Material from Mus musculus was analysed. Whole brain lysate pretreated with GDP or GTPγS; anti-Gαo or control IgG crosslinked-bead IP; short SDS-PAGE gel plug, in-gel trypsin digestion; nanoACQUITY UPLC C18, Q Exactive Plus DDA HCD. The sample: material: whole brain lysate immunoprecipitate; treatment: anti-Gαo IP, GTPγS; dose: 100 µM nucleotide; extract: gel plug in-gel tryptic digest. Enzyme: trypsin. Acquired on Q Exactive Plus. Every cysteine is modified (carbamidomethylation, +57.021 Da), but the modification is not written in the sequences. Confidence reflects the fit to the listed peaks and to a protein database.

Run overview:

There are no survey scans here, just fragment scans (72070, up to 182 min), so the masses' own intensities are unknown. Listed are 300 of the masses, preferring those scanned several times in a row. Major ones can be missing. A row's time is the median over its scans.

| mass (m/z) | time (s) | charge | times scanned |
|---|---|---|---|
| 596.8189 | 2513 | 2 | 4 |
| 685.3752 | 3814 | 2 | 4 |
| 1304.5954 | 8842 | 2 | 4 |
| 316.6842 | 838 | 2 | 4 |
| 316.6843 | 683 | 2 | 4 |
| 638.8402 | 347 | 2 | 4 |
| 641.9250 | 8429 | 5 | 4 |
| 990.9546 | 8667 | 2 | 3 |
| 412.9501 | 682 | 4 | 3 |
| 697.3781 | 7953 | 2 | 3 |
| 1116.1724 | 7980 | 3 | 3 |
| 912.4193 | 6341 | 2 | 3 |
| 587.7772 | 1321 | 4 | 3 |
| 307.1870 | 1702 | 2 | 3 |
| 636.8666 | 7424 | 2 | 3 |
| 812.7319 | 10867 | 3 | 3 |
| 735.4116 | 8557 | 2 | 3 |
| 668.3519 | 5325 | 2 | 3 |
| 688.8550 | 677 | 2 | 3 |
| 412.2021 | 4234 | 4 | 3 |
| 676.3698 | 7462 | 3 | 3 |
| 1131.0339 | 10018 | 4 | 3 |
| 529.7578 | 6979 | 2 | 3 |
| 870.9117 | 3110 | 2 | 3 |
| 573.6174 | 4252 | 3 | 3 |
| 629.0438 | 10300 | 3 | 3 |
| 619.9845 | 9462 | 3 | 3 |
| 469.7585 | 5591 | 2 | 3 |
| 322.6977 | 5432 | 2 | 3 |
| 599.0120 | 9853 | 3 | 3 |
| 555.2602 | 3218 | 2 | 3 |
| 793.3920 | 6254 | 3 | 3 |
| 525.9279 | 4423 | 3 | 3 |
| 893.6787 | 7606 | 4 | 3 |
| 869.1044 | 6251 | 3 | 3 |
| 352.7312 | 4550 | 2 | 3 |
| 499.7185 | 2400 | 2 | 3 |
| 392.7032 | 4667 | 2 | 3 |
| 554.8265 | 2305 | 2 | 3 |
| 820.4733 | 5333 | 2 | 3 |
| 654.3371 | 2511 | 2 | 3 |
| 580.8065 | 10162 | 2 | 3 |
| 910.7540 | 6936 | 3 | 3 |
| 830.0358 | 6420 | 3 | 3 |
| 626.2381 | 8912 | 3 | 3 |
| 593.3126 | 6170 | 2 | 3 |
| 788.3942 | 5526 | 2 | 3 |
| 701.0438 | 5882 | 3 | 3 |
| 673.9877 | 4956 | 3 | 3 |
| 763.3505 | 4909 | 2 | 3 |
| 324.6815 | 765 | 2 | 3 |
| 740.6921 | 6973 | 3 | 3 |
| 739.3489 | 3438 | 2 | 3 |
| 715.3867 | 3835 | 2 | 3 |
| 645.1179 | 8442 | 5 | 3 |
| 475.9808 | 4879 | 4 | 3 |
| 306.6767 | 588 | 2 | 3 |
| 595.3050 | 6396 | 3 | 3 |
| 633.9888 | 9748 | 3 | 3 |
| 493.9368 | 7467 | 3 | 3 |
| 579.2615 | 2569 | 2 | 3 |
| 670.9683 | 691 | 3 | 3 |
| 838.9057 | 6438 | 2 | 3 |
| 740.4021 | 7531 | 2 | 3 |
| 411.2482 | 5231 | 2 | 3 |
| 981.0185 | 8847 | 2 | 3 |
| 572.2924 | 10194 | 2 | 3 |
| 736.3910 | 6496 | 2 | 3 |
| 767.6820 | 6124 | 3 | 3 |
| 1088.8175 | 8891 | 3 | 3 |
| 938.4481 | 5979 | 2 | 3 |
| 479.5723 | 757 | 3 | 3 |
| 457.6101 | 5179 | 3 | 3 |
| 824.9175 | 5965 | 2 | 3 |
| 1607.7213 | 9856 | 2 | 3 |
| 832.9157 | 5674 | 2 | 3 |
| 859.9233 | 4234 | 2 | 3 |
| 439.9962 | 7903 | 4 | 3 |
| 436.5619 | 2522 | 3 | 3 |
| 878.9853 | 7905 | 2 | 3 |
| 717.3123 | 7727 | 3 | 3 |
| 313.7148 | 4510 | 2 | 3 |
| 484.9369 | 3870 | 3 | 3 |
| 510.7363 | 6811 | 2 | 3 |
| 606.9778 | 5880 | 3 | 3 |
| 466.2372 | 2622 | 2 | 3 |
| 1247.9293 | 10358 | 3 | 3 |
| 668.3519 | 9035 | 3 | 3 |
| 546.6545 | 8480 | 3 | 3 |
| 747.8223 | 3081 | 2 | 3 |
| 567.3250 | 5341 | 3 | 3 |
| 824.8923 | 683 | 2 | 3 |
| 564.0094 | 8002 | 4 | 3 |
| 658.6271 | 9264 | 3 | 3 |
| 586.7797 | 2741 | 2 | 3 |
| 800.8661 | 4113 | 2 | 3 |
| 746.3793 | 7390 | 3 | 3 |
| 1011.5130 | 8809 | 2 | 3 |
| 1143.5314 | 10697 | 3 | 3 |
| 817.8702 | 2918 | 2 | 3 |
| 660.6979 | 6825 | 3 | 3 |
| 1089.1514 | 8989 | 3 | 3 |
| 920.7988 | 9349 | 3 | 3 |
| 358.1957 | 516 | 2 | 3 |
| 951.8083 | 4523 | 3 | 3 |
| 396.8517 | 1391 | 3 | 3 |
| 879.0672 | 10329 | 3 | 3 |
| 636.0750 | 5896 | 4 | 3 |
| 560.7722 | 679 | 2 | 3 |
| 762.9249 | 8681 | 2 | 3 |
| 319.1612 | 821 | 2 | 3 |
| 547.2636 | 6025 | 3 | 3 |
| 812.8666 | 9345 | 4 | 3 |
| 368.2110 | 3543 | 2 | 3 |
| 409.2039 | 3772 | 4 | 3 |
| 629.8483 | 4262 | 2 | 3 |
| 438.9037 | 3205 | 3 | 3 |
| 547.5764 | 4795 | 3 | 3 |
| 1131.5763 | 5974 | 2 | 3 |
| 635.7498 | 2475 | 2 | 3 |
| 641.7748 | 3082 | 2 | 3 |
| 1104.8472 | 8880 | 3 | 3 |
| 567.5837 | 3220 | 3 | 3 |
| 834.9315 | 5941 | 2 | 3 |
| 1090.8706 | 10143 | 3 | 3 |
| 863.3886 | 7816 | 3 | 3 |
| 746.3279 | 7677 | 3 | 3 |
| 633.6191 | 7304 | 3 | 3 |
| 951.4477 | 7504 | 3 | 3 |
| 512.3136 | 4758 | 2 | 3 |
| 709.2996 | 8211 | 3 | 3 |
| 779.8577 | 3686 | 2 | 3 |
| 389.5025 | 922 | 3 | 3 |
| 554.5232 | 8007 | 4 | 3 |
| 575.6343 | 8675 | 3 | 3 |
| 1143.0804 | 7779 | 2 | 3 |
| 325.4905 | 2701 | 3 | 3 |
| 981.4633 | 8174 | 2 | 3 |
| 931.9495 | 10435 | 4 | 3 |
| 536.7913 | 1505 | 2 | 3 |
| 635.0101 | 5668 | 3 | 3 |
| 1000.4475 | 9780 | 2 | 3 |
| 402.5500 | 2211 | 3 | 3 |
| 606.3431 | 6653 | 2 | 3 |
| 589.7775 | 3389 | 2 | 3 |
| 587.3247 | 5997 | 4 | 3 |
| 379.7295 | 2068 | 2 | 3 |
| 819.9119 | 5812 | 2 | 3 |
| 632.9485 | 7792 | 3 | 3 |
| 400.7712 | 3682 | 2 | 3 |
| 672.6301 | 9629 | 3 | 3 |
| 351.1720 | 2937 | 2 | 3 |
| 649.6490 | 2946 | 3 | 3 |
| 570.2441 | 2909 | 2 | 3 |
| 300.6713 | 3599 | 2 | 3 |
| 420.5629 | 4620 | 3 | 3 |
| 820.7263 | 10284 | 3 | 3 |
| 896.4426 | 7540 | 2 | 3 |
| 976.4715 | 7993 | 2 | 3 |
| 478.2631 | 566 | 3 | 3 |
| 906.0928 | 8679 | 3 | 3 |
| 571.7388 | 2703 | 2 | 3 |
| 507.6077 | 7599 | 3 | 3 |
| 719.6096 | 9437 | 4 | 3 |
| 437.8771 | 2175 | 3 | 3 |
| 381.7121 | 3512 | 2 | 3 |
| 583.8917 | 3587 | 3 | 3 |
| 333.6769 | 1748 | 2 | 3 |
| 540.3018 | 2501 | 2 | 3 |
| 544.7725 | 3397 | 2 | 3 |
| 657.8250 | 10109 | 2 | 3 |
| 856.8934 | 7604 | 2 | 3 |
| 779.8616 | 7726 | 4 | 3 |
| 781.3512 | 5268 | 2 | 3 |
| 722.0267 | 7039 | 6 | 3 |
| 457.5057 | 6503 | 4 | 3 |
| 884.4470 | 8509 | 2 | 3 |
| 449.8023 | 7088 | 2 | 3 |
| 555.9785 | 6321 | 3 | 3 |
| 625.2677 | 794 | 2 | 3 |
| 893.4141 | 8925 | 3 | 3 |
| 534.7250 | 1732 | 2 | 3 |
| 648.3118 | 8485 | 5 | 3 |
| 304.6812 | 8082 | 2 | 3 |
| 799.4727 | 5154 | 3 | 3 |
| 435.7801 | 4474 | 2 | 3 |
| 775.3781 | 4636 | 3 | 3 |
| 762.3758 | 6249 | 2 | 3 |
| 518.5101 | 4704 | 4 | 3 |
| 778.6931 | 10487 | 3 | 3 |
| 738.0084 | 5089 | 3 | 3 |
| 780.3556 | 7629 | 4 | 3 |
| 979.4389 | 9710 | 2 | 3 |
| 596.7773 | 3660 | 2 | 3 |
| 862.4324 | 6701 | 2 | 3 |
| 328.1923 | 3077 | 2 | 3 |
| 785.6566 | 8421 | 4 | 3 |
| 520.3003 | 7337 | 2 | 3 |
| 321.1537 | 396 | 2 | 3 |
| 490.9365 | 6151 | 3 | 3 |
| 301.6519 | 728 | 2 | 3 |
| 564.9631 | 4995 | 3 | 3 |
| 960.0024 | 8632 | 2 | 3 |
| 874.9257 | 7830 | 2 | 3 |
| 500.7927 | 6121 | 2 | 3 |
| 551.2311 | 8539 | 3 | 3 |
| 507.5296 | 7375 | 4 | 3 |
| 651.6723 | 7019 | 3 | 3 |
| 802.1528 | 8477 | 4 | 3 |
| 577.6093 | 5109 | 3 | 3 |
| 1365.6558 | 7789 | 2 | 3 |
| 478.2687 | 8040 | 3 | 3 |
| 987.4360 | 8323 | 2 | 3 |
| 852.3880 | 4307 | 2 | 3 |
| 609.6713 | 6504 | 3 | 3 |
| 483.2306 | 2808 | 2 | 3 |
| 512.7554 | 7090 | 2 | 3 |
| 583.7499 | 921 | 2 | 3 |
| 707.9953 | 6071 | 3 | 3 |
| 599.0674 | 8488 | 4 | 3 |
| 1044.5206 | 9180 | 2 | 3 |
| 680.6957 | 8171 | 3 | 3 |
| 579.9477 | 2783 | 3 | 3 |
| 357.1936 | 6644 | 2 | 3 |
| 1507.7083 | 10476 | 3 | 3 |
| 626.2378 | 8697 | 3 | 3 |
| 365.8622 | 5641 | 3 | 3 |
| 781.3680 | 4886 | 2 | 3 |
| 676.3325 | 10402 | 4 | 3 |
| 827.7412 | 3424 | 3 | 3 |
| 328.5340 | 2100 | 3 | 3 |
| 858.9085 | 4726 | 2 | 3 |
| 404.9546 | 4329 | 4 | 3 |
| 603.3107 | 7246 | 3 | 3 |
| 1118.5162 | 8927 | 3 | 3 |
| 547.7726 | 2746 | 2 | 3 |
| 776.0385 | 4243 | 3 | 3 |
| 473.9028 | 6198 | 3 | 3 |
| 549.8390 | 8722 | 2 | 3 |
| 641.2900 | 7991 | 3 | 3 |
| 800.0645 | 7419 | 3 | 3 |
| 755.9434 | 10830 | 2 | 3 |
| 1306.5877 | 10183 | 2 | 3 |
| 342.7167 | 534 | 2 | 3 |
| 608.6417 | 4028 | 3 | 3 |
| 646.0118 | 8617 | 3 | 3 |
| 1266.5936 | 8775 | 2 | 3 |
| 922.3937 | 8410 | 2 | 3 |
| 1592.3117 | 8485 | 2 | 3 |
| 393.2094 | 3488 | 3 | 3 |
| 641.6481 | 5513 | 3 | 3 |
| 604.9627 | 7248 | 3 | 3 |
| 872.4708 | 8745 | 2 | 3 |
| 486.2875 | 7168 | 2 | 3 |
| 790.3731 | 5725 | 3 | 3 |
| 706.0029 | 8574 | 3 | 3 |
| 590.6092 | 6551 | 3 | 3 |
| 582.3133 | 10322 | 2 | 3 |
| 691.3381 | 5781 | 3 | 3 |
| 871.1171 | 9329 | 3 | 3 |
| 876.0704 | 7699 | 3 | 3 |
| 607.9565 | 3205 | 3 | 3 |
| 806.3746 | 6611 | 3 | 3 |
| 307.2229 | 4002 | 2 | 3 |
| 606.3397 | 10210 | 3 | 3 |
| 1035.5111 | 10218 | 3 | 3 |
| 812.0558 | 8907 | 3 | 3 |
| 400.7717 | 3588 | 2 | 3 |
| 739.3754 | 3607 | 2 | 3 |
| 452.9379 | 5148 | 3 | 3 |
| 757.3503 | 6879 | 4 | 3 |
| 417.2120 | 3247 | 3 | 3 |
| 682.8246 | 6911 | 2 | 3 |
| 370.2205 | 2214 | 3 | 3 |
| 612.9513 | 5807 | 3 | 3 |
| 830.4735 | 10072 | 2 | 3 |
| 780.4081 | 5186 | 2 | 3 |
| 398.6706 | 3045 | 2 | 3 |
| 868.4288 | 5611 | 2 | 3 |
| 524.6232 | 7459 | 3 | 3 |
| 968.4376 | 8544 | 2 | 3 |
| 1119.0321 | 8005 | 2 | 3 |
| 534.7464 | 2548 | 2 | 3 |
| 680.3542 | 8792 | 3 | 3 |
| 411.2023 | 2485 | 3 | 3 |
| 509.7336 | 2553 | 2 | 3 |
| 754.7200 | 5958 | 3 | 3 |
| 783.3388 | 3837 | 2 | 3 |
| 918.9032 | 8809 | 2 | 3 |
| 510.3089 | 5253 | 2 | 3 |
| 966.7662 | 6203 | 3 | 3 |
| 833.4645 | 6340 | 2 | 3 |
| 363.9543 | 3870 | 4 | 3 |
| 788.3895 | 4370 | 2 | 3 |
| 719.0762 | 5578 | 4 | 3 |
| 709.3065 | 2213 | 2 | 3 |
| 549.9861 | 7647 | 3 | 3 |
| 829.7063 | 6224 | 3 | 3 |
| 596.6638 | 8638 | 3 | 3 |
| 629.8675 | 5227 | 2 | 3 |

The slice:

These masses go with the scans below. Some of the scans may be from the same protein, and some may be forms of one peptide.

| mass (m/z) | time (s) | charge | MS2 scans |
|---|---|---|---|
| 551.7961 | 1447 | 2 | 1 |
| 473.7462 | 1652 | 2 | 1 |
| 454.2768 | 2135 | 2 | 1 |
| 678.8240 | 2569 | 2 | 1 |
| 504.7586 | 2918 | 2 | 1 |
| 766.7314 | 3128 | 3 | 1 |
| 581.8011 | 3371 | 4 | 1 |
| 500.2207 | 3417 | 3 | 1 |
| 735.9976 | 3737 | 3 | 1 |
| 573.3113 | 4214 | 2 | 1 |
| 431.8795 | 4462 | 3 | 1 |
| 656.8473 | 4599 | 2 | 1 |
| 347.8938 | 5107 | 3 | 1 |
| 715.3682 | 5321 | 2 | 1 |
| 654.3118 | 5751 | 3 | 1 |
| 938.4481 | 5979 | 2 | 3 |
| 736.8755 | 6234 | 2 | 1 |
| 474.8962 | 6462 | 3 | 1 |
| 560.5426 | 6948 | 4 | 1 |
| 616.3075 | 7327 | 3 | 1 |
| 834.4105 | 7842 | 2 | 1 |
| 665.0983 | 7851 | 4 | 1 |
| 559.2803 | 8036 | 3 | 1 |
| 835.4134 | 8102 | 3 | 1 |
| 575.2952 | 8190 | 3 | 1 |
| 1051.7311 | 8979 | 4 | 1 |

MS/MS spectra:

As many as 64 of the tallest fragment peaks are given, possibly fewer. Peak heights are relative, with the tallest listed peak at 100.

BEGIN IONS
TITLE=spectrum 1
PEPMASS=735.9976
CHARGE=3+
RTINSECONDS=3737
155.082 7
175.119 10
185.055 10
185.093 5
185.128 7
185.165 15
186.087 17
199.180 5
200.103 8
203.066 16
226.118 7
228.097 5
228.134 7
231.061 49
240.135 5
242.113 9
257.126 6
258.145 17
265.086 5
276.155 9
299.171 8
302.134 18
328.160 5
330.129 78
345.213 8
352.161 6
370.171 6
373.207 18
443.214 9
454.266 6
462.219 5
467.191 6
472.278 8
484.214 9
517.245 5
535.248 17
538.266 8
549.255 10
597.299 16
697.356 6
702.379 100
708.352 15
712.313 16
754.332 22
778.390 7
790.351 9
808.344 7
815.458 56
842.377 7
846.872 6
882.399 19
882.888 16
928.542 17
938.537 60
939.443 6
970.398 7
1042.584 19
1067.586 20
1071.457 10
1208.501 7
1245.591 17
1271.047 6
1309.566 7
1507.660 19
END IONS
Fragment matches: 276.155: y(2) +EK | 462.219: y(4) +GE | 549.255: y(5) +S | 712.313: y(6) +Y | 970.398: y(8) +EE | 1071.457: y(9) +T | 1208.501: y(10) +H | 1309.566: y(11) +T | 1507.660: y(13) +PT | 754.332: y(13)++ | 846.872: y(15)++ +NA | 882.399: y(16)++ +A | 231.061: b(2) +DD | 330.129: b(3) +V | 443.214: b(4) +I | 258.145: y(2)-H2O | 203.066: a(2) | 302.134: a(3) | 257.126: internal ANA | 299.171: internal IAN | 538.266: internal PTTHT
Proposed sequence: DDVIANAPTTHTEEYSGEEK
Assignment confidence: 99%
Alternatives: nothing close
Protein: Protein arginine N-methyltransferase 5 (Prmt5, Q8CIG8)

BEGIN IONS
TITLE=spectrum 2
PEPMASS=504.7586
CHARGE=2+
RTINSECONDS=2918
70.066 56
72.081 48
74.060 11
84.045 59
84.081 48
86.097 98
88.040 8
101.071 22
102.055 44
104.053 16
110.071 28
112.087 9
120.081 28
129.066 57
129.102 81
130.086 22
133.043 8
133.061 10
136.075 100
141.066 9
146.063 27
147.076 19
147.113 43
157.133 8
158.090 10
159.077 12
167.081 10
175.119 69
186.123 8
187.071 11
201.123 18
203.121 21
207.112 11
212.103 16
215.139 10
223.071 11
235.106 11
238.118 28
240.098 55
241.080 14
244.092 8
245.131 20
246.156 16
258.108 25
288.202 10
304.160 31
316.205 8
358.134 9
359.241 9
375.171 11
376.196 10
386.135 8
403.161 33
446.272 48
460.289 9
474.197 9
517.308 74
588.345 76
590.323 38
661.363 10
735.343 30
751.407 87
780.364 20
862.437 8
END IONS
Fragment matches: 175.119: y(1) +R | 246.156: y(2) +A | 359.241: y(3) +L | 446.272: y(4) +S | 517.308: y(5) +A | 588.345: y(6) +A | 751.407: y(7) +Y | 258.108: b(2) +EQ | 158.090: y(1)-NH3 | 862.437: y(8)-NH3 | 240.098: b(2)-H2O | 241.080: b(2)-NH3 | 403.161: b(3)-H2O | 474.197: b(4)-H2O | 102.055: a(1) | 141.066: internal AS-H2O | 159.077: internal AS | 201.123: internal SL | 207.112: internal YA-CO | 235.106: internal YA | 84.045: imm. E-H2O | 86.097: imm. L/I | 101.071: imm. Q | 112.087: imm. R-NH3 | 136.075: imm. Y
Proposed sequence: EQYAASLAR
Assignment confidence: 99%
Alternatives: nothing close
Protein: Microtubule-actin cross-linking factor 1, isoforms 1/2/3/4 (Macf1, Q9QXZ0)

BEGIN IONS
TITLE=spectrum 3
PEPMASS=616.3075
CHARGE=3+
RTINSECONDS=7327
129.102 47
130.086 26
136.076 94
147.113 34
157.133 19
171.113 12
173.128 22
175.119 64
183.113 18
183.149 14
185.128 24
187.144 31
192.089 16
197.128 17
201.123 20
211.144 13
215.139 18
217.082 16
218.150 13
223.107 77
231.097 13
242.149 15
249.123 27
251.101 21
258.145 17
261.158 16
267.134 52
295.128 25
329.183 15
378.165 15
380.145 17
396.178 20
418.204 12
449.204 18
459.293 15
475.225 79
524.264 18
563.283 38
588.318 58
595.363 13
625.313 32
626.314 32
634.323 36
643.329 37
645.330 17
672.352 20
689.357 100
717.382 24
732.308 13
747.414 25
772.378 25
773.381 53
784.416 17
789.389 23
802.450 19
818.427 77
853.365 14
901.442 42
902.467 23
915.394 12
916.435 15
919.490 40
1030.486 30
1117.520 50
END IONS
Fragment matches: 147.113: y(1) +K | 218.150: y(2) +A | 459.293: y(4) +LQ | 717.382: y(6) +EE | 818.427: y(7) +T | 242.149: b(3) +AGL | 915.394: b(9) | 129.102: y(1)-H2O | 130.086: y(1)-NH3 | 201.123: y(2)-NH3 | 329.183: y(3)-NH3
Proposed sequence: AGLNQNMDAITEELQAK with an M+1 precursor
Assignment confidence: 90%
Alternatives: nothing close
Protein: Microtubule-actin cross-linking factor 1, isoforms 1/2/3/4 (Macf1, Q9QXZ0)

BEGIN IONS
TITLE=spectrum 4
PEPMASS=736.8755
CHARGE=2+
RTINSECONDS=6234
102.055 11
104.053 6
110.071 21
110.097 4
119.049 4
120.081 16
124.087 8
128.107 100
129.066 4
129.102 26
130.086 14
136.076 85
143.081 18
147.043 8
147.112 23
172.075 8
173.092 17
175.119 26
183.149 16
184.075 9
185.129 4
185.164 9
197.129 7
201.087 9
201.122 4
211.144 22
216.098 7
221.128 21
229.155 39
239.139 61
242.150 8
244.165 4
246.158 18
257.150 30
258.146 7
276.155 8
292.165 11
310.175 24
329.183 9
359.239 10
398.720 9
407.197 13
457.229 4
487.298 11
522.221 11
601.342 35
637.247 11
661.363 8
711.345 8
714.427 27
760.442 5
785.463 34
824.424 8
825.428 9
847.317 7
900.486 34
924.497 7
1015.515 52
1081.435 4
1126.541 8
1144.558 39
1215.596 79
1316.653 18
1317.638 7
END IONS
Fragment matches: 175.119: y(1) +R | 246.158: y(2) +A | 359.239: y(3) +I | 487.298: y(4) +Q | 601.342: y(5) +N | 714.427: y(6) +L | 785.463: y(7) +A | 900.486: y(8) +D | 1015.515: y(9) +D | 1144.558: y(10) +E | 1215.596: y(11) +A | 1316.653: y(12) +T | 258.146: b(2) +[+43.0058]-LT | 329.183: b(3) +A | 1126.541: y(10)-H2O | 129.102: a(1) | 102.055: imm. E
Proposed sequence: [+43.0058]-LTAEDDALNQIAR
Assignment confidence: 85%
Alternatives: nothing close
Protein: Leucine rich repeat (in FLII) interacting protein 1 (Lrrfip1, A0A087WNU6)

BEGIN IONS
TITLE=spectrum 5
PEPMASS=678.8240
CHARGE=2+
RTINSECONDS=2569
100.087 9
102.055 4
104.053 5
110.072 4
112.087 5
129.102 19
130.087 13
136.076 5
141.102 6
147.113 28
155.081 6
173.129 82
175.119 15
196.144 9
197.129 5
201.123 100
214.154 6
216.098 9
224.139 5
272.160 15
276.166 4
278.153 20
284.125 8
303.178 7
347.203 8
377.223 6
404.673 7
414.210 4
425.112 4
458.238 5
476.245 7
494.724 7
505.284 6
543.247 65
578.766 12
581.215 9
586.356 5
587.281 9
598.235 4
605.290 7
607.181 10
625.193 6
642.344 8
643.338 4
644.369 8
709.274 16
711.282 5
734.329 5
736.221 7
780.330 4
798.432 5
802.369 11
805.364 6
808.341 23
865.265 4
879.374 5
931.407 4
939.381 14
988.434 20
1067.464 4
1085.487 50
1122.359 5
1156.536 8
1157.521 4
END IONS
Fragment matches: 147.113: y(1) +K | 278.153: y(2) +M | 377.223: y(3) +V | 505.284: y(4) +Q | 642.344: y(5) +H | 802.369: y(6) +C | 931.407: y(7) +E | 988.434: y(8) +G | 494.724: y(8)++ | 1085.487: y(9) +P | 543.247: y(9)++ | 1156.536: y(10) +A | 578.766: y(10)++ | 201.123: b(2) +SL | 272.160: b(3) +A | 129.102: y(1)-H2O | 130.087: y(1)-NH3 | 1067.464: y(9)-H2O | 173.129: a(2) | 155.081: internal PG | 284.125: internal PGE | 581.215: internal PGECH | 709.274: internal PGECHQ | 102.055: imm. E | 104.053: imm. M | 110.072: imm. H
Proposed sequence: SLAPGECHQVMK
Assignment confidence: 99%
Alternatives: nothing close
Protein: Microtubule-actin cross-linking factor 1, isoforms 1/2/3/4 (Macf1, Q9QXZ0)

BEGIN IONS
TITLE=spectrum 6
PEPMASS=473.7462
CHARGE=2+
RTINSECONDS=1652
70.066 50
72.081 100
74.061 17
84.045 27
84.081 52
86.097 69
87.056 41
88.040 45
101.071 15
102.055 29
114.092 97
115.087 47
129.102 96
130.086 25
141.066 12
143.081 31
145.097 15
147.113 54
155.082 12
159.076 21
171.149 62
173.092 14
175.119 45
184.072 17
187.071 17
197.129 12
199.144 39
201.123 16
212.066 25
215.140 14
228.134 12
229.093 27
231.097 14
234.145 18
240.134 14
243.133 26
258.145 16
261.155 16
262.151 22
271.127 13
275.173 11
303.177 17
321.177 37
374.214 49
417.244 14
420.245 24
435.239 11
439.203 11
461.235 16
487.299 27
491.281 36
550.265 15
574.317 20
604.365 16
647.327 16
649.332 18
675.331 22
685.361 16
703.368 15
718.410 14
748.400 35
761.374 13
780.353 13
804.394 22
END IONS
Fragment matches: 147.113: y(1) +K | 261.155: y(2) +N | 461.235: y(4) +AE | 574.317: y(5) +L | 703.368: y(6) +E | 143.081: b(2) +AA | 129.102: y(1)-H2O | 130.086: y(1)-NH3 | 115.087: a(2) | 74.061: imm. T | 84.045: imm. E-H2O | 84.081: imm. K-NH3 | 86.097: imm. L/I | 87.056: imm. N | 102.055: imm. E
Proposed sequence: AATELAENK
Assignment confidence: 99%
Alternatives: nothing close
Protein: Microtubule-actin cross-linking factor 1, isoforms 1/2/3/4 (Macf1, Q9QXZ0)

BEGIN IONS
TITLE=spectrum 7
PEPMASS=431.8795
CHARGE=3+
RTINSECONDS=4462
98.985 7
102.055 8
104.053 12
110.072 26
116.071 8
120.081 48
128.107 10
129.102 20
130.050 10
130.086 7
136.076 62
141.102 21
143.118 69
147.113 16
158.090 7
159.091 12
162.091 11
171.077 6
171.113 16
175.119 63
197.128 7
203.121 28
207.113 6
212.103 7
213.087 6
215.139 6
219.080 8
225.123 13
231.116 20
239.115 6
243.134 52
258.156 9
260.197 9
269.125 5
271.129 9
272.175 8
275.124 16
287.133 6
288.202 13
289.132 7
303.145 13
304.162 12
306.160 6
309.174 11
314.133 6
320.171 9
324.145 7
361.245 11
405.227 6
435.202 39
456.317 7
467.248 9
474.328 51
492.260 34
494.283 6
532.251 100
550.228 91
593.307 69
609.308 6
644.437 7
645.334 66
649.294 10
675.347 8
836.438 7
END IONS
Fragment matches: 175.119: y(1) +R | 304.162: y(2) +E | 435.202: y(3) +M | 550.228: y(4) +D | 649.294: y(5) +V | 320.171: b(2) +YR | 532.251: b(4) +PD | 645.334: b(5) +L | 158.090: y(1)-NH3 | 287.133: y(2)-NH3 | 303.145: b(2)-NH3 | 102.055: imm. E | 104.053: imm. M | 136.076: imm. Y
Proposed sequence: YRPDLVDMER
Assignment confidence: 99%
Alternatives: nothing close
Protein: Microtubule-actin cross-linking factor 1, isoforms 1/2/3/4 (Macf1, Q9QXZ0)

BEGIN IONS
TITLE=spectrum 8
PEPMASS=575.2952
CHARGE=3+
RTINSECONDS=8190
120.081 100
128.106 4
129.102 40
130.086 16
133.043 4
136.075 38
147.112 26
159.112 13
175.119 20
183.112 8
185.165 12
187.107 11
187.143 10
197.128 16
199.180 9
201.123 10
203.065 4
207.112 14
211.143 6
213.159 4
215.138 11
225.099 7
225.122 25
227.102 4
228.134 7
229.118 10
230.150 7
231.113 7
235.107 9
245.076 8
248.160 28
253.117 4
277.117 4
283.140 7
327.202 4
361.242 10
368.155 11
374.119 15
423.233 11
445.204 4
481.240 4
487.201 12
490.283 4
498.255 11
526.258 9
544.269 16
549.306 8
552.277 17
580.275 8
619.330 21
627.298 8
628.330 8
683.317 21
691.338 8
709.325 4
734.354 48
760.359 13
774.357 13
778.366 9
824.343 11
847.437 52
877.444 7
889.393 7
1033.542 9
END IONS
Fragment matches: 147.112: y(1) +K | 248.160: y(2) +T | 361.242: y(3) +I | 490.283: y(4) +E | 619.330: y(5) +E | 734.354: y(6) +D | 847.437: y(7) +L | 1033.542: y(9) +SV | 445.204: b(4) | 544.269: b(5) +V | 691.338: b(6) +F | 778.366: b(7) +S | 877.444: b(8) +V | 129.102: y(1)-H2O | 130.086: y(1)-NH3 | 230.150: y(2)-H2O | 227.102: b(2)-NH3 | 526.258: b(5)-H2O | 760.359: b(7)-H2O | 159.112: internal SV-CO | 185.165: internal VL-CO | 187.107: internal SV | 187.143: internal IT-CO | 197.128: internal IT-H2O | 201.123: internal LD-CO | 207.112: internal FS-CO | 213.159: internal VL | 215.138: internal IT | 229.118: internal LD | 235.107: internal FS | 245.076: internal DE | 374.119: internal DEE | 487.201: internal LDEE | 120.081: imm. F
Proposed sequence: DKNSVFSVLDEEITK
Assignment confidence: 99%
Alternatives: nothing close
Protein: Microtubule-actin cross-linking factor 1, isoforms 1/2/3/4 (Macf1, Q9QXZ0)

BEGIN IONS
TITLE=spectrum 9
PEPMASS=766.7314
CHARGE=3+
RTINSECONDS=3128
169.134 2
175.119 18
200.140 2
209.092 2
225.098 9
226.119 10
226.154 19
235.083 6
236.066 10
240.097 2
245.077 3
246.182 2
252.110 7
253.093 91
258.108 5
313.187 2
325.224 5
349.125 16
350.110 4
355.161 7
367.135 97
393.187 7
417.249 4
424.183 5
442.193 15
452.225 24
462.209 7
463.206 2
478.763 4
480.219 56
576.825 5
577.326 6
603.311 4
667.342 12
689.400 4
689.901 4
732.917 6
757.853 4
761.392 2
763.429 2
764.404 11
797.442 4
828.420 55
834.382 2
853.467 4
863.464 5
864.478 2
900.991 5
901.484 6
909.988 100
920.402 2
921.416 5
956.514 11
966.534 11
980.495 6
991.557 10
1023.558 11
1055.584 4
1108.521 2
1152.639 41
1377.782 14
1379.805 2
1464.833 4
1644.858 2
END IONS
Fragment matches: 175.119: y(1) +R | 417.249: y(3) +LE | 603.311: y(5) +GE | 828.420: y(7) +PQ | 956.514: y(8) +K | 478.763: y(8)++ | 1055.584: y(9) +V | 1152.639: y(10) +P | 576.825: y(10)++ | 1377.782: y(12) +PK | 689.400: y(12)++ | 1464.833: y(13) +S | 732.917: y(13)++ | 797.442: y(14)++ +E | 909.988: y(16)++ +PQ | 966.534: y(17)++ +I | 1023.558: y(18)++ +N | 253.093: b(2) +DH | 367.135: b(3) +N | 480.219: b(4) +I | 834.382: b(7) +PQE | 921.416: b(8) +S | 900.991: y(16)-H2O++ | 901.484: y(16)-NH3++ | 235.083: b(2)-H2O | 349.125: b(3)-H2O | 350.110: b(3)-NH3 | 462.209: b(4)-H2O | 225.098: a(2) | 452.225: a(4) | 226.119: internal PQ | 226.154: internal PK | 240.097: internal QE-H2O | 252.110: internal HN | 258.108: internal QE | 313.187: internal SPK | 325.224: internal KPV | 355.161: internal PQE | 442.193: internal PQES | 667.342: internal PQESPK | 577.326: y(10)++ iso1 | 689.901: y(12)++ iso1
Proposed sequence: DHNIPQESPKPVKPQGELER
Assignment confidence: 99%
Alternatives: nothing close
Protein: Myosin-10 (Myh10, Q5SV64)

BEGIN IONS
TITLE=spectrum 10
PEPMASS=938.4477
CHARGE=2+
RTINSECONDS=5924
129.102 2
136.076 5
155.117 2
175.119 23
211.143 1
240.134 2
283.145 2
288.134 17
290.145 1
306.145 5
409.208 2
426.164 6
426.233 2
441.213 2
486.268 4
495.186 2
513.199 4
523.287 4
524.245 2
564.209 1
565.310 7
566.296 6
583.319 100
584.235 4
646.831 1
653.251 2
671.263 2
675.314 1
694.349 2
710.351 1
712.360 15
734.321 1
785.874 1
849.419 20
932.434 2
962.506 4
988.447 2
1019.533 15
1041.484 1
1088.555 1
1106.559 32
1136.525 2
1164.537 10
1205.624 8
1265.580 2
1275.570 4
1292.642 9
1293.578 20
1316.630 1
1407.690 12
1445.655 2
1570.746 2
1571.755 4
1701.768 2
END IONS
Fragment matches: 175.119: y(1) +R | 290.145: y(2) +D | 486.268: y(4) +PV | 583.319: y(5) +P | 712.360: y(6) +E | 849.419: y(7) +H | 962.506: y(8) +L | 1019.533: y(9) +G | 1106.559: y(10) +S | 1205.624: y(11) +V | 1292.642: y(12) +S | 646.831: y(12)++ | 1407.690: y(13) +D | 1570.746: y(14) +Y | 785.874: y(14)++ | 306.145: b(3) +ASF | 584.235: b(5) +YD | 671.263: b(6) +S | 1164.537: b(11) | 1293.578: b(12) +E | 1701.768: b(16) | 565.310: y(5)-H2O | 566.296: y(5)-NH3 | 694.349: y(6)-H2O | 1088.555: y(10)-H2O | 288.134: b(3)-H2O | 653.251: b(6)-H2O | 1275.570: b(12)-H2O | 1265.580: a(12) | 409.208: internal PPVD | 426.164: internal FYD | 513.199: internal SFYD | 136.076: imm. Y
Proposed sequence: ASFYDSVSGLHEPPVDR
Assignment confidence: 99%
Alternatives: nothing close
Protein: Myosin-10 (Myh10, Q5SV64)

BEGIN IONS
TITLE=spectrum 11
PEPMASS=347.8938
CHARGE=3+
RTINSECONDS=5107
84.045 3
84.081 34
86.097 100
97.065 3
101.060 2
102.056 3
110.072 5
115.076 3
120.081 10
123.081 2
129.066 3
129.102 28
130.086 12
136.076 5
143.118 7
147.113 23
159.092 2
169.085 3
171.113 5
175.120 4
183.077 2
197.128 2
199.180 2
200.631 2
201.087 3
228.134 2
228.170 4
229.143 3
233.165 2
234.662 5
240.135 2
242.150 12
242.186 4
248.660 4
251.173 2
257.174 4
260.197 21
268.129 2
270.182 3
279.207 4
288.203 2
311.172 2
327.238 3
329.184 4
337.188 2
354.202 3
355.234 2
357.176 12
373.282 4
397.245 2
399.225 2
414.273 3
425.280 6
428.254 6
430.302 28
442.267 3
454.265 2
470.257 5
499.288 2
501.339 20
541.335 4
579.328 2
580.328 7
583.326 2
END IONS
Fragment matches: 147.113: y(1) +K | 260.197: y(2) +L | 373.282: y(3) +L | 430.302: y(4) +G | 501.339: y(5) +A | 251.173: y(5)++ | 228.170: b(2) +VK | 428.254: b(4) +EA | 541.335: b(5) +L | 129.102: y(1)-H2O | 130.086: y(1)-NH3 | 242.186: y(2)-H2O | 129.066: internal AG | 143.118: internal GL-CO | 171.113: internal GL | 183.077: internal EA-H2O | 201.087: internal EA | 242.150: internal LAG | 311.172: internal KEA-H2O | 329.184: internal KEA | 355.234: internal LAGL | 442.267: internal KEAL | 84.045: imm. E-H2O | 84.081: imm. K-NH3 | 86.097: imm. L/I | 102.056: imm. E
Proposed sequence: VKEALAGLLK
Assignment confidence: 99%
Alternatives: nothing close
Protein: Microtubule-actin cross-linking factor 1, isoforms 1/2/3/4 (Macf1, Q9QXZ0)

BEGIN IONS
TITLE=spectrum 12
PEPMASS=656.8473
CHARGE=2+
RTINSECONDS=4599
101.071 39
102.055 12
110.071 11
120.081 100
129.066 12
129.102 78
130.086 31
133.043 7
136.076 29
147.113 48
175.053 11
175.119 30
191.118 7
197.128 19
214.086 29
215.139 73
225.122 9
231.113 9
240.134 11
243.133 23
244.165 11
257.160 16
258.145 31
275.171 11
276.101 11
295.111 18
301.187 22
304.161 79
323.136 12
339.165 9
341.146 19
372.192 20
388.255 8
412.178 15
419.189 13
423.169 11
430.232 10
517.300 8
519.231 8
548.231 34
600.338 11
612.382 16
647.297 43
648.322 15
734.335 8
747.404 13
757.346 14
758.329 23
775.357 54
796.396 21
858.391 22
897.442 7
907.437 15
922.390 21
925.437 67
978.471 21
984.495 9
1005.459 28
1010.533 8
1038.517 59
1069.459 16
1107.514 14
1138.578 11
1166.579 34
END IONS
Fragment matches: 147.113: y(1) +K | 275.171: y(2) +Q | 388.255: y(3) +L | 517.300: y(4) +E | 341.146: b(3) +[-17.0265]-QTQ | 412.178: b(4) +A | 796.396: b(7) +LRD | 925.437: b(8) +E | 1038.517: b(9) +L | 1166.579: b(10) +Q | 129.102: y(1)-H2O | 130.086: y(1)-NH3 | 257.160: y(2)-H2O | 258.145: y(2)-NH3 | 323.136: b(3)-H2O | 897.442: a(8) | 1138.578: a(10) | 101.071: imm. Q | 102.055: imm. E
Proposed sequence: [-17.0265]-QTQALRDELQK
Assignment confidence: 99%
Alternatives: nothing close
Protein: Microtubule-actin cross-linking factor 1, isoforms 1/2/3/4 (Macf1, Q9QXZ0)

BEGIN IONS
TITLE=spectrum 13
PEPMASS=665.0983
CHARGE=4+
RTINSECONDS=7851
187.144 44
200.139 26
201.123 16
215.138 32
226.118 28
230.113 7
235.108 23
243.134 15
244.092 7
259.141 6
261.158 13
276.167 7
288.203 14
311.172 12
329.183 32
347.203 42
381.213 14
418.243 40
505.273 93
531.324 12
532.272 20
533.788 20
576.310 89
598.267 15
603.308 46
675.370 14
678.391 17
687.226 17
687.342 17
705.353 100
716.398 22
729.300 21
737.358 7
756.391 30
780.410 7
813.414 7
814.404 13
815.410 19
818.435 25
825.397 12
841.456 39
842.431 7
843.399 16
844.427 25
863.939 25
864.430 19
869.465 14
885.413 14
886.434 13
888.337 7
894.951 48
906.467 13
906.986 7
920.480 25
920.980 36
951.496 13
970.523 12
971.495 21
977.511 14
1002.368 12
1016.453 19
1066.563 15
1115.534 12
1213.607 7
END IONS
Fragment matches: 276.167: y(2) +TR | 347.203: y(3) +A | 418.243: y(4) +A | 505.273: y(5) +S | 576.310: y(6) +A | 705.353: y(7) +E | 818.435: y(8) +L | 844.427: y(15)++ | 894.951: y(16)++ +T | 951.496: y(17)++ +I | 200.139: b(2) +AK | 329.183: b(3) +E | 756.391: b(7) | 869.465: b(8) +I | 970.523: b(9) +T | 863.939: b(15)++ | 920.480: b(16)++ +L | 259.141: y(2)-NH3 | 687.342: y(7)-H2O | 886.434: y(16)-NH3++ | 311.172: b(3)-H2O | 187.144: internal IT-CO | 215.138: internal IT | 230.113: internal TQ | 243.134: internal LE | 244.092: internal DQ | 920.980: b(16)++ iso1
Proposed sequence: AKEPTTQITEEVRDQLLEASAATR
Assignment confidence: 99%
Alternatives: nothing close
Protein: Inositol 1,4,5-trisphosphate-gated calcium channel ITPR1 (Itpr1, P11881)

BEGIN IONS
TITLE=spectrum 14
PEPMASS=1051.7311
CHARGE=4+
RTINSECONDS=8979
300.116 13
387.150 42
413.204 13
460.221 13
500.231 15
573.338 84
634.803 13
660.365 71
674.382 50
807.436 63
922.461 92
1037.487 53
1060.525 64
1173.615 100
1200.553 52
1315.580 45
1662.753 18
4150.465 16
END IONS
Fragment matches: -
Proposed sequence: unknown

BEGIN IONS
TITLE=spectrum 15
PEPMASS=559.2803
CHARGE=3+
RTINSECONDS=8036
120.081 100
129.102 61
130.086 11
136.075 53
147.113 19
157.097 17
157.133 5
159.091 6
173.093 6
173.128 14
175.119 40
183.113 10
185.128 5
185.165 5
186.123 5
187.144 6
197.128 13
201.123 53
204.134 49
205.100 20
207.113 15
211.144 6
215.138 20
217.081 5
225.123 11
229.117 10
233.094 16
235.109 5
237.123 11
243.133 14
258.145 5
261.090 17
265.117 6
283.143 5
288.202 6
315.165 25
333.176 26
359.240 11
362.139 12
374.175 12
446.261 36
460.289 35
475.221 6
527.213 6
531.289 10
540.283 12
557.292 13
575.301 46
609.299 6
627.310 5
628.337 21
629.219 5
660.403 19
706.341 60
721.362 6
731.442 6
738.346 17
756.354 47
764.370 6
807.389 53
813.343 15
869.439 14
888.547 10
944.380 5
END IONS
Fragment matches: 147.113: y(1) +K | 204.134: y(2) +G | 333.176: y(3) +E | 446.261: y(4) +L | 575.301: y(5) +E | 706.341: y(6) +M | 807.389: y(7) +T | 540.283: b(4) | 627.310: b(5) +S | 756.354: b(6) +E | 869.439: b(7) +L | 129.102: y(1)-H2O | 130.086: y(1)-NH3 | 186.123: y(2)-H2O | 315.165: y(3)-H2O | 557.292: y(5)-H2O | 609.299: b(5)-H2O | 738.346: b(6)-H2O | 187.144: internal LT-CO | 197.128: internal LT-H2O | 205.100: internal TM-CO | 207.113: internal FS-CO | 215.138: internal LT | 217.081: internal SE | 225.123: internal EL-H2O | 233.094: internal TM | 235.109: internal FS | 237.123: internal TY-CO | 243.133: internal EL | 261.090: internal ME | 265.117: internal TY | 362.139: internal TME | 374.175: internal MEL | 475.221: internal ELTM | 527.213: internal YFSE | 120.081: imm. F | 136.075: imm. Y
Proposed sequence: KTYFSELTMELEGK
Assignment confidence: 99%
Alternatives: nothing close
Protein: Microtubule-actin cross-linking factor 1, isoforms 1/2/3/4 (Macf1, Q9QXZ0)

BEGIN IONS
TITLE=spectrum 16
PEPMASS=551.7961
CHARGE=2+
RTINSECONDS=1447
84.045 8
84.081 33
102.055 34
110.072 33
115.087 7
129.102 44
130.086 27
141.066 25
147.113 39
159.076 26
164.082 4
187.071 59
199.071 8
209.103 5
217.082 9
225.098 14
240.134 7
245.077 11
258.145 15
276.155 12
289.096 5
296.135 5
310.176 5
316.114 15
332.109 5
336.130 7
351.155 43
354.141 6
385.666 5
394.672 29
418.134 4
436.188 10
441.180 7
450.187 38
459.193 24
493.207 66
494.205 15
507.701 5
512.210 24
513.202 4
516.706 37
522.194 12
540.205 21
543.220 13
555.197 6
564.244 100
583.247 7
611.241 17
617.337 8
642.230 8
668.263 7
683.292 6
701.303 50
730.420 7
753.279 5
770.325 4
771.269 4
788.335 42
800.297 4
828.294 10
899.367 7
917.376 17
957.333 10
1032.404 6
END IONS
Fragment matches: 617.337: y(5) | 730.420: y(6) +L | 115.087: a(2) | 84.045: imm. E-H2O | 84.081: imm. K-NH3 | 102.055: imm. E
Proposed sequence: AATELAENKR
Assignment confidence: 60%
Alternatives: nothing close
Protein: Microtubule-actin cross-linking factor 1, isoforms 1/2/3/4 (Macf1, Q9QXZ0), if the peptide is right

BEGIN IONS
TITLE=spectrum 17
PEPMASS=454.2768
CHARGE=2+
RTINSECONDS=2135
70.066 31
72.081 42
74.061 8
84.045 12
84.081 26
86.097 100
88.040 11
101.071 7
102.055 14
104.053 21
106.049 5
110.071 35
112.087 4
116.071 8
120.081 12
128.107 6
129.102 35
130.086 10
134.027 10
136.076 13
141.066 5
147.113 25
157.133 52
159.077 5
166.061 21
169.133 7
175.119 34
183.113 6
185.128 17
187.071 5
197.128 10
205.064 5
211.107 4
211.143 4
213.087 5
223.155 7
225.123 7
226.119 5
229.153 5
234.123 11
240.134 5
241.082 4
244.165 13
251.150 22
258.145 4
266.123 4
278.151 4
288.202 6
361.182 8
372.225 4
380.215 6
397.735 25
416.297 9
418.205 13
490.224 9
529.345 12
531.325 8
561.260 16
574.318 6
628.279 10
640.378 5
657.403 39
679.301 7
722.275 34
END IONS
Fragment matches: 175.119: y(1) +R | 288.202: y(2) +I | 529.345: y(4) +QI | 657.403: y(5) +Q | 397.735: y(6)++ +H | 251.150: b(2) +IH | 640.378: y(5)-NH3 | 223.155: a(2) | 84.045: imm. Q-NH3 | 86.097: imm. L/I | 101.071: imm. Q | 110.071: imm. H | 112.087: imm. R-NH3
Proposed sequence: IHQQIIR
Assignment confidence: 99%
Alternatives: nothing close
Protein: Microtubule-actin cross-linking factor 1, isoforms 1/2/3/4 (Macf1, Q9QXZ0)

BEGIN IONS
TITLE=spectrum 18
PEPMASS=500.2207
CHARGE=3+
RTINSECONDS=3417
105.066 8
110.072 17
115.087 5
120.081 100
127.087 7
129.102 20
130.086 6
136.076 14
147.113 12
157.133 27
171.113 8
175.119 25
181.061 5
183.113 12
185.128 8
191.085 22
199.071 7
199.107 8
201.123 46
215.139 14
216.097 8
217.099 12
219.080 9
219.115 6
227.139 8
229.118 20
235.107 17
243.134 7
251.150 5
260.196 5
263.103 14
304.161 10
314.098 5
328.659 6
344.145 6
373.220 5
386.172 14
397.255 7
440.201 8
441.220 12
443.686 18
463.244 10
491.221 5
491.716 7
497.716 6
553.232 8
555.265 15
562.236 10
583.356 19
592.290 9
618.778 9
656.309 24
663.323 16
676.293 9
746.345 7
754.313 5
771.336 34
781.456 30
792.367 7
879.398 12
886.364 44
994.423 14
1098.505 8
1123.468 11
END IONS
Fragment matches: 147.113: y(1) +K | 463.244: y(3) +CR | 592.290: y(4) +E | 663.323: y(5) +A | 792.367: y(6) +E | 879.398: y(7) +S | 440.201: y(7)++ | 994.423: y(8) +D | 497.716: y(8)++ | 1123.468: y(9) +E | 562.236: y(9)++ | 618.778: y(10)++ +I | 676.293: y(11)++ +D | 263.103: b(2) +FD | 129.102: y(1)-H2O | 130.086: y(1)-NH3 | 553.232: y(9)-H2O++ | 235.107: a(2) | 120.081: imm. F
Proposed sequence: FDIEDSEAECRK
Assignment confidence: 99%
Alternatives: nothing close
Protein: Microtubule-actin cross-linking factor 1, isoforms 1/2/3/4 (Macf1, Q9QXZ0)

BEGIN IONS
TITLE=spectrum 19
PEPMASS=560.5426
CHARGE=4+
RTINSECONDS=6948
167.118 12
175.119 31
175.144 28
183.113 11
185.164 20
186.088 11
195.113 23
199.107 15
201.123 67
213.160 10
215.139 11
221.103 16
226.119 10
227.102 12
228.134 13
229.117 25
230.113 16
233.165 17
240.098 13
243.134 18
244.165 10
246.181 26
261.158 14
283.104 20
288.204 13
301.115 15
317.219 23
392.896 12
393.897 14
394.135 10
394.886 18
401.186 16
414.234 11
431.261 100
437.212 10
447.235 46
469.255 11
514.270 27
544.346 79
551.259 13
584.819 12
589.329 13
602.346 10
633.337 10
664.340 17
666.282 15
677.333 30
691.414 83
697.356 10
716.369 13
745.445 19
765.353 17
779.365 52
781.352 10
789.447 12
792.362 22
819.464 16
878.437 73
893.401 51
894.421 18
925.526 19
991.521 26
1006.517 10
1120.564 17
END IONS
Fragment matches: 317.219: y(3) +LGK | 819.464: y(7) | 991.521: y(9) +GD | 779.365: b(7) | 878.437: b(8) +V | 1006.517: b(9) +Q | 226.119: b(2)-NH3
Proposed sequence: NKDGHINVQELGDVM[+15.9949]KQLGK
Assignment confidence: 90%
Alternatives: nothing close
Protein: Calm5 protein (Calm5, B9EI00)

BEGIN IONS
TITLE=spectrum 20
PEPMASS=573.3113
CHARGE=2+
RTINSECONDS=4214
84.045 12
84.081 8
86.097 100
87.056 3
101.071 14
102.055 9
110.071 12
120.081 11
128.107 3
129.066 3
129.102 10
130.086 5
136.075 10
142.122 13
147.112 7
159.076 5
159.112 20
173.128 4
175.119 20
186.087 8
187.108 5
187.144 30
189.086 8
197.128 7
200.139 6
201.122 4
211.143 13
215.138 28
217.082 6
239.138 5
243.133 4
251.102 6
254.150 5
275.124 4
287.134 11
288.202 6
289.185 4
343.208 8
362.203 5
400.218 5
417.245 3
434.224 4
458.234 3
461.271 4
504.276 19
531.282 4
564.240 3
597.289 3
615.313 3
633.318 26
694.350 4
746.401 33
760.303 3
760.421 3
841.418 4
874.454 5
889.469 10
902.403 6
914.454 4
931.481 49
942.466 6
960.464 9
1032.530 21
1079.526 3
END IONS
Fragment matches: 175.119: y(1) +R | 417.245: y(3) +LE | 504.276: y(4) +S | 633.318: y(5) +E | 746.401: y(6) +L | 874.454: y(7) +Q | 931.481: y(8) +G | 1032.530: y(9) +T | 215.138: b(2) +IT | 400.218: b(4) +GQ | 287.134: y(2)-NH3 | 615.313: y(5)-H2O | 914.454: y(8)-NH3 | 197.128: b(2)-H2O | 254.150: b(3)-H2O | 187.144: a(2) | 159.076: internal TG | 173.128: internal SL-CO | 186.087: internal GQ | 189.086: internal ES-CO | 201.122: internal SL | 217.082: internal ES | 243.133: internal LE | 84.045: imm. E-H2O | 86.097: imm. L/I | 101.071: imm. Q | 102.055: imm. E
Proposed sequence: ITGQLESLER
Assignment confidence: 99%
Alternatives: nothing close
Protein: Microtubule-actin cross-linking factor 1, isoforms 1/2/3/4 (Macf1, Q9QXZ0)

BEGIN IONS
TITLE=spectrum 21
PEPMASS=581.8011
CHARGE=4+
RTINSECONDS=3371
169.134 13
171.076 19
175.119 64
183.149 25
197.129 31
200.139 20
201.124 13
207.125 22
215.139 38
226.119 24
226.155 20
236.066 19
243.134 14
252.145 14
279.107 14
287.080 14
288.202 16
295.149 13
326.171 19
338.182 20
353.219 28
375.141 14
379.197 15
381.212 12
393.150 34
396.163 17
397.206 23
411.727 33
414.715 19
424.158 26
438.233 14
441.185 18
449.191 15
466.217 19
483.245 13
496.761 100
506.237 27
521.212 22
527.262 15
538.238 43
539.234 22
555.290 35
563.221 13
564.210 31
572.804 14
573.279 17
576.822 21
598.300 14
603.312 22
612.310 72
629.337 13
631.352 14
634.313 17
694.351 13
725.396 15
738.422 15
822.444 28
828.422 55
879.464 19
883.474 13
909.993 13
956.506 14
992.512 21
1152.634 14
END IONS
Fragment matches: 175.119: y(1) +R | 603.312: y(5) | 828.422: y(7) +PQ | 414.715: y(7)++ | 956.506: y(8) +K | 1152.634: y(10) +PV | 576.822: y(10)++ | 909.993: y(16)++ | 279.107: b(2) +[+26.0157]-DH | 393.150: b(3) +N | 506.237: b(4) +I | 375.141: b(3)-H2O
Proposed sequence: [+26.0157]-DHNIPQESPKPVKPQGELER
Assignment confidence: 35%
Alternatives: nothing close
Protein: Myosin-10 (Myh10, Q5SV64), if the peptide is right

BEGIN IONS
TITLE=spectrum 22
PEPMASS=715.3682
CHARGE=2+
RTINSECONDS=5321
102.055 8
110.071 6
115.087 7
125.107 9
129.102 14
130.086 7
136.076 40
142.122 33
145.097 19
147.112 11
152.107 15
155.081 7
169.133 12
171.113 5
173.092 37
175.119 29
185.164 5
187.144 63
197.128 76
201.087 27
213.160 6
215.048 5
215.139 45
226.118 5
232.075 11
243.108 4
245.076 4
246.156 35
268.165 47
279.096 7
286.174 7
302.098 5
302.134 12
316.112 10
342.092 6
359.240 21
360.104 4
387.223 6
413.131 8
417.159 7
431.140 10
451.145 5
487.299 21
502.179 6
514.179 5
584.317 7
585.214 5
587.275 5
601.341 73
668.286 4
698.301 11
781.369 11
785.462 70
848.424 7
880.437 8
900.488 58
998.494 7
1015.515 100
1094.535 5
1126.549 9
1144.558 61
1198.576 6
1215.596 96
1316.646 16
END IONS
Compared with scan 4, this peptide measures about 43.01 Da lighter. Recurring here: that scan's y(4), y(5), y(7), y(8), y(9), y(10), y(11) and y(12). Moved by the same mass: scan 4's b(3) to 286.174.
Fragment matches: 175.119: y(1) +R | 246.156: y(2) +A | 359.240: y(3) +I | 487.299: y(4) +Q | 601.341: y(5) +N | 785.462: y(7) +AL | 900.488: y(8) +D | 1015.515: y(9) +D | 1144.558: y(10) +E | 1215.596: y(11) +A | 1316.646: y(12) +T | 215.139: b(2) +LT | 286.174: b(3) +A | 584.317: y(5)-NH3 | 998.494: y(9)-NH3 | 1126.549: y(10)-H2O | 1198.576: y(11)-NH3 | 197.128: b(2)-H2O | 268.165: b(3)-H2O | 698.301: b(7)-H2O | 187.144: a(2) | 145.097: internal TA-CO | 155.081: internal TA-H2O | 173.092: internal TA | 201.087: internal AE | 243.108: internal NQ | 245.076: internal ED | 302.098: internal DDA | 302.134: internal TAE | 316.112: internal AED | 342.092: internal EDD-H2O | 360.104: internal EDD | 417.159: internal TAED | 431.140: internal AEDD | 102.055: imm. E
Proposed sequence: LTAEDDALNQIAR
Assignment confidence: 99%
Alternatives: nothing close
Protein: Leucine rich repeat (in FLII) interacting protein 1 (Lrrfip1, A0A087WNU6)

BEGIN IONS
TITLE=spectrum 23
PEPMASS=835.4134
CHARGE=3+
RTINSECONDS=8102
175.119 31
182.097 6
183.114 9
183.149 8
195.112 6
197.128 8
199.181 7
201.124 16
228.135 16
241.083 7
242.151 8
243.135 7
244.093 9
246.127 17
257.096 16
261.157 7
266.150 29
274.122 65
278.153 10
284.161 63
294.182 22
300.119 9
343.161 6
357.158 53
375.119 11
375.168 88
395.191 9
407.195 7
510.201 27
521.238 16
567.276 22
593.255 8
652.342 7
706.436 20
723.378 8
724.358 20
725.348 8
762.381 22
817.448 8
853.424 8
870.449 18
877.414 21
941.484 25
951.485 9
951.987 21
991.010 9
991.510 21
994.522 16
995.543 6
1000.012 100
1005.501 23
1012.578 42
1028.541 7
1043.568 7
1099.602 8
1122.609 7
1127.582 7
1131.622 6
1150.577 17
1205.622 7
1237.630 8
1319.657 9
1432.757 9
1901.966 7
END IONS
Fragment matches: 278.153: y(2) +MK | 407.195: y(3) +E | 521.238: y(4) +N | 762.381: y(6) +QL | 877.414: y(7) +D | 1005.501: y(8) +K | 1205.622: y(10) +TV | 1319.657: y(11) +N | 1432.757: y(12) +L | 853.424: y(15)++ +GTD | 1901.966: y(17) +PV | 951.485: y(17)++ | 1000.012: y(18)++ +P | 274.122: b(2) +LC | 375.168: b(3) +T | 991.010: y(18)-H2O++ | 357.158: b(3)-H2O | 246.127: a(2) | 183.114: internal TV-H2O | 195.112: internal PP | 197.128: internal PV | 201.124: internal TV | 228.135: internal LN | 242.151: internal QL | 244.093: internal DQ | 294.182: internal PPV | 343.161: internal DLN | 567.276: internal PPVGTD | 991.510: y(18)-H2O++ iso1
Proposed sequence: LCTMPPVGTDLNTVKDQLNEMK
Assignment confidence: 99%
Alternatives: nothing close
Protein: Microtubule-actin cross-linking factor 1, isoforms 1/2/3/4 (Macf1, Q9QXZ0)

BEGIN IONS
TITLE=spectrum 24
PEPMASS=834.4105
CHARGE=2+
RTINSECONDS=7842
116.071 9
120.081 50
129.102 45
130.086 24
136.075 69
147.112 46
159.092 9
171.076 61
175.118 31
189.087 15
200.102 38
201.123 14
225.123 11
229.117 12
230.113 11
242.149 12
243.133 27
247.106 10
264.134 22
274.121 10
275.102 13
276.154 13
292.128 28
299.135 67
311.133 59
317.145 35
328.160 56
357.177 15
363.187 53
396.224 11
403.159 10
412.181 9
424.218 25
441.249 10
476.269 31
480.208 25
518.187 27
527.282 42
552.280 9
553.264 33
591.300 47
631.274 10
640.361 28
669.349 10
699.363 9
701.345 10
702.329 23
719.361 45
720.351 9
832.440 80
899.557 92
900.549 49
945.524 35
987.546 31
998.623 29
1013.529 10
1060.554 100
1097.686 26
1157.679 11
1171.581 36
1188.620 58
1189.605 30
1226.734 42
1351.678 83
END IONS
Fragment matches: 147.112: y(1) +K | 276.154: y(2) +E | 363.187: y(3) +S | 476.269: y(4) +L | 591.300: y(5) +D | 719.361: y(6) +Q | 832.440: y(7) +L | 945.524: y(8) +L | 1060.554: y(9) +D | 1188.620: y(10) +Q | 1351.678: y(11) +Y | 189.087: b(2) +ST | 317.145: b(3) +Q | 480.208: b(4) +Y | 129.102: y(1)-H2O | 130.086: y(1)-NH3 | 701.345: y(6)-H2O | 702.329: y(6)-NH3 | 1171.581: y(10)-NH3 | 171.076: b(2)-H2O | 299.135: b(3)-H2O | 201.123: internal LS | 229.117: internal DL | 230.113: internal TQ | 242.149: internal LQ | 264.134: internal QY-CO | 292.128: internal QY | 357.177: internal QDL | 136.075: imm. Y
Proposed sequence: STQYQDLLQDLSEK
Assignment confidence: 99%
Alternatives: nothing close
Protein: Microtubule-actin cross-linking factor 1, isoforms 1/2/3/4 (Macf1, Q9QXZ0)

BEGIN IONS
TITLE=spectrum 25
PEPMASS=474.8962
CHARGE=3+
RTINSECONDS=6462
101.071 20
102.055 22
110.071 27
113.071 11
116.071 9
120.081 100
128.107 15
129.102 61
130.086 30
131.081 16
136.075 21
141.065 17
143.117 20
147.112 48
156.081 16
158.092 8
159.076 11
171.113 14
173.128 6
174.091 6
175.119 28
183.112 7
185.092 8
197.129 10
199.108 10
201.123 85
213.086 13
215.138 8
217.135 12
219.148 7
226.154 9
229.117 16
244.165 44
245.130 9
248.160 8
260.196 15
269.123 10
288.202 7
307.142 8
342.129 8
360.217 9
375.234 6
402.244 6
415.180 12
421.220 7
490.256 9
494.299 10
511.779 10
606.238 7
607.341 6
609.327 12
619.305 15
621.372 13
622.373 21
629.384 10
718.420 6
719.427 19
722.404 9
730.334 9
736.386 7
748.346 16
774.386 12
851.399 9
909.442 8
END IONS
Fragment matches: 147.112: y(1) +K | 248.160: y(2) +T | 490.256: y(4) +NQ | 619.305: y(5) +E | 748.346: y(6) +E | 229.117: b(2) +DI | 415.180: b(4) +EG | 129.102: y(1)-H2O | 130.086: y(1)-NH3 | 116.071: y(2)-NH3++ | 730.334: y(6)-H2O | 201.123: a(2) | 101.071: imm. Q | 102.055: imm. E | 120.081: imm. F
Proposed sequence: DIEGFLEENQTK
Assignment confidence: 99%
Alternatives: nothing close
Protein: Microtubule-actin cross-linking factor 1, isoforms 1/2/3/4 (Macf1, Q9QXZ0)

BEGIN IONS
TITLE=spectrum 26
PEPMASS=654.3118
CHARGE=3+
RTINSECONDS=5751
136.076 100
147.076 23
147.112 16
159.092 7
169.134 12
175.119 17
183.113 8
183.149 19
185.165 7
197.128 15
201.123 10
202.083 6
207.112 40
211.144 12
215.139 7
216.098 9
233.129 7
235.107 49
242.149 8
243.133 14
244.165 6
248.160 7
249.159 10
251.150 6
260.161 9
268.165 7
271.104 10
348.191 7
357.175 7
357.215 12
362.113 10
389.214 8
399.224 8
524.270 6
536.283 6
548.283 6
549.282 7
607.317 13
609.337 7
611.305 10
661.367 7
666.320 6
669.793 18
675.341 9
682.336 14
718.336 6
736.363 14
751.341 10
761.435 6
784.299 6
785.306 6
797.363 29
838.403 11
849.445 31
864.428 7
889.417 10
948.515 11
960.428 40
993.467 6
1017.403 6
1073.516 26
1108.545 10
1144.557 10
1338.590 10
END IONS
Fragment matches: -
Proposed sequence: no reliable match

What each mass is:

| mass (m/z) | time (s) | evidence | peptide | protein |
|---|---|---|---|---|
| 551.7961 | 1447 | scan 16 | AATELAENKR (uncertain) | Macf1, if the peptide is right |
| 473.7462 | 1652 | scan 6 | AATELAENK | Macf1 |
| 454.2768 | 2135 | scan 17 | IHQQIIR | Macf1 |
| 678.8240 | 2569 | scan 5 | SLAPGECHQVMK | Macf1 |
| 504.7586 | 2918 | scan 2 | EQYAASLAR | Macf1 |
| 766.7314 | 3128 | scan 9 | DHNIPQESPKPVKPQGELER | Myh10 |
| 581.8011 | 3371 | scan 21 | [+26.0157]-DHNIPQESPKPVKPQGELER (only a guess) | Myh10, if the peptide is right |
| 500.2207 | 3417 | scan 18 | FDIEDSEAECRK | Macf1 |
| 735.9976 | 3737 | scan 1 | DDVIANAPTTHTEEYSGEEK | Prmt5 |
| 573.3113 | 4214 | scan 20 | ITGQLESLER | Macf1 |
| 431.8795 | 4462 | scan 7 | YRPDLVDMER | Macf1 |
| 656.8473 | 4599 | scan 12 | [-17.0265]-QTQALRDELQK | Macf1 |
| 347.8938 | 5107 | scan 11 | VKEALAGLLK | Macf1 |
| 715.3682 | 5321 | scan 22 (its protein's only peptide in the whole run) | LTAEDDALNQIAR | Lrrfip1 (rests on one peptide) |
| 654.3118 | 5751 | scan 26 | unknown | - |
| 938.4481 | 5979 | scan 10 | ASFYDSVSGLHEPPVDR | Myh10 |
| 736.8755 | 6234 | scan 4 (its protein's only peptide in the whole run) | [+43.0058]-LTAEDDALNQIAR | Lrrfip1 (rests on one peptide) |
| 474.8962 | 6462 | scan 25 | DIEGFLEENQTK | Macf1 |
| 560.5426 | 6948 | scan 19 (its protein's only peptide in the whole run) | NKDGHINVQELGDVM[+15.9949]KQLGK | Calm5 (rests on one peptide) |
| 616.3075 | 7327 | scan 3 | AGLNQNMDAITEELQAK with an M+1 precursor | Macf1 |
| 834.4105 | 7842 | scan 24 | STQYQDLLQDLSEK | Macf1 |
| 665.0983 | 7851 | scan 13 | AKEPTTQITEEVRDQLLEASAATR | Itpr1 |
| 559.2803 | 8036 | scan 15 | KTYFSELTMELEGK | Macf1 |
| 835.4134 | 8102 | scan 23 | LCTMPPVGTDLNTVKDQLNEMK | Macf1 |
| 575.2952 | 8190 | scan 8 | DKNSVFSVLDEEITK | Macf1 |
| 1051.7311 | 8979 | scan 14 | unknown | - |

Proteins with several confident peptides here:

- Scans 2, 3, 5, 6, 7, 8, 11, 12, 15, 17, 18, 20, 23, 24 and 25: 15 peptides of Microtubule-actin cross-linking factor 1, isoforms 1/2/3/4 (Macf1, Q9QXZ0). These scans cover residues 236-245, 719-732, 980-991, 1209-1223, 3640-3651, 3702-3710, 3823-3831, 3838-3848, 4489-4498, 4649-4662, 4949-4965, 5138-5149, 5382-5391, 5448-5454 and 6092-6113 of its 7354 residues. Scan 16 may belong here too.
- Scans 9 and 10: 2 peptides of Myosin-10 (Myh10, Q5SV64). These scans cover residues 207-226 and 639-655 of its 2007 residues. Scan 21 may belong here too.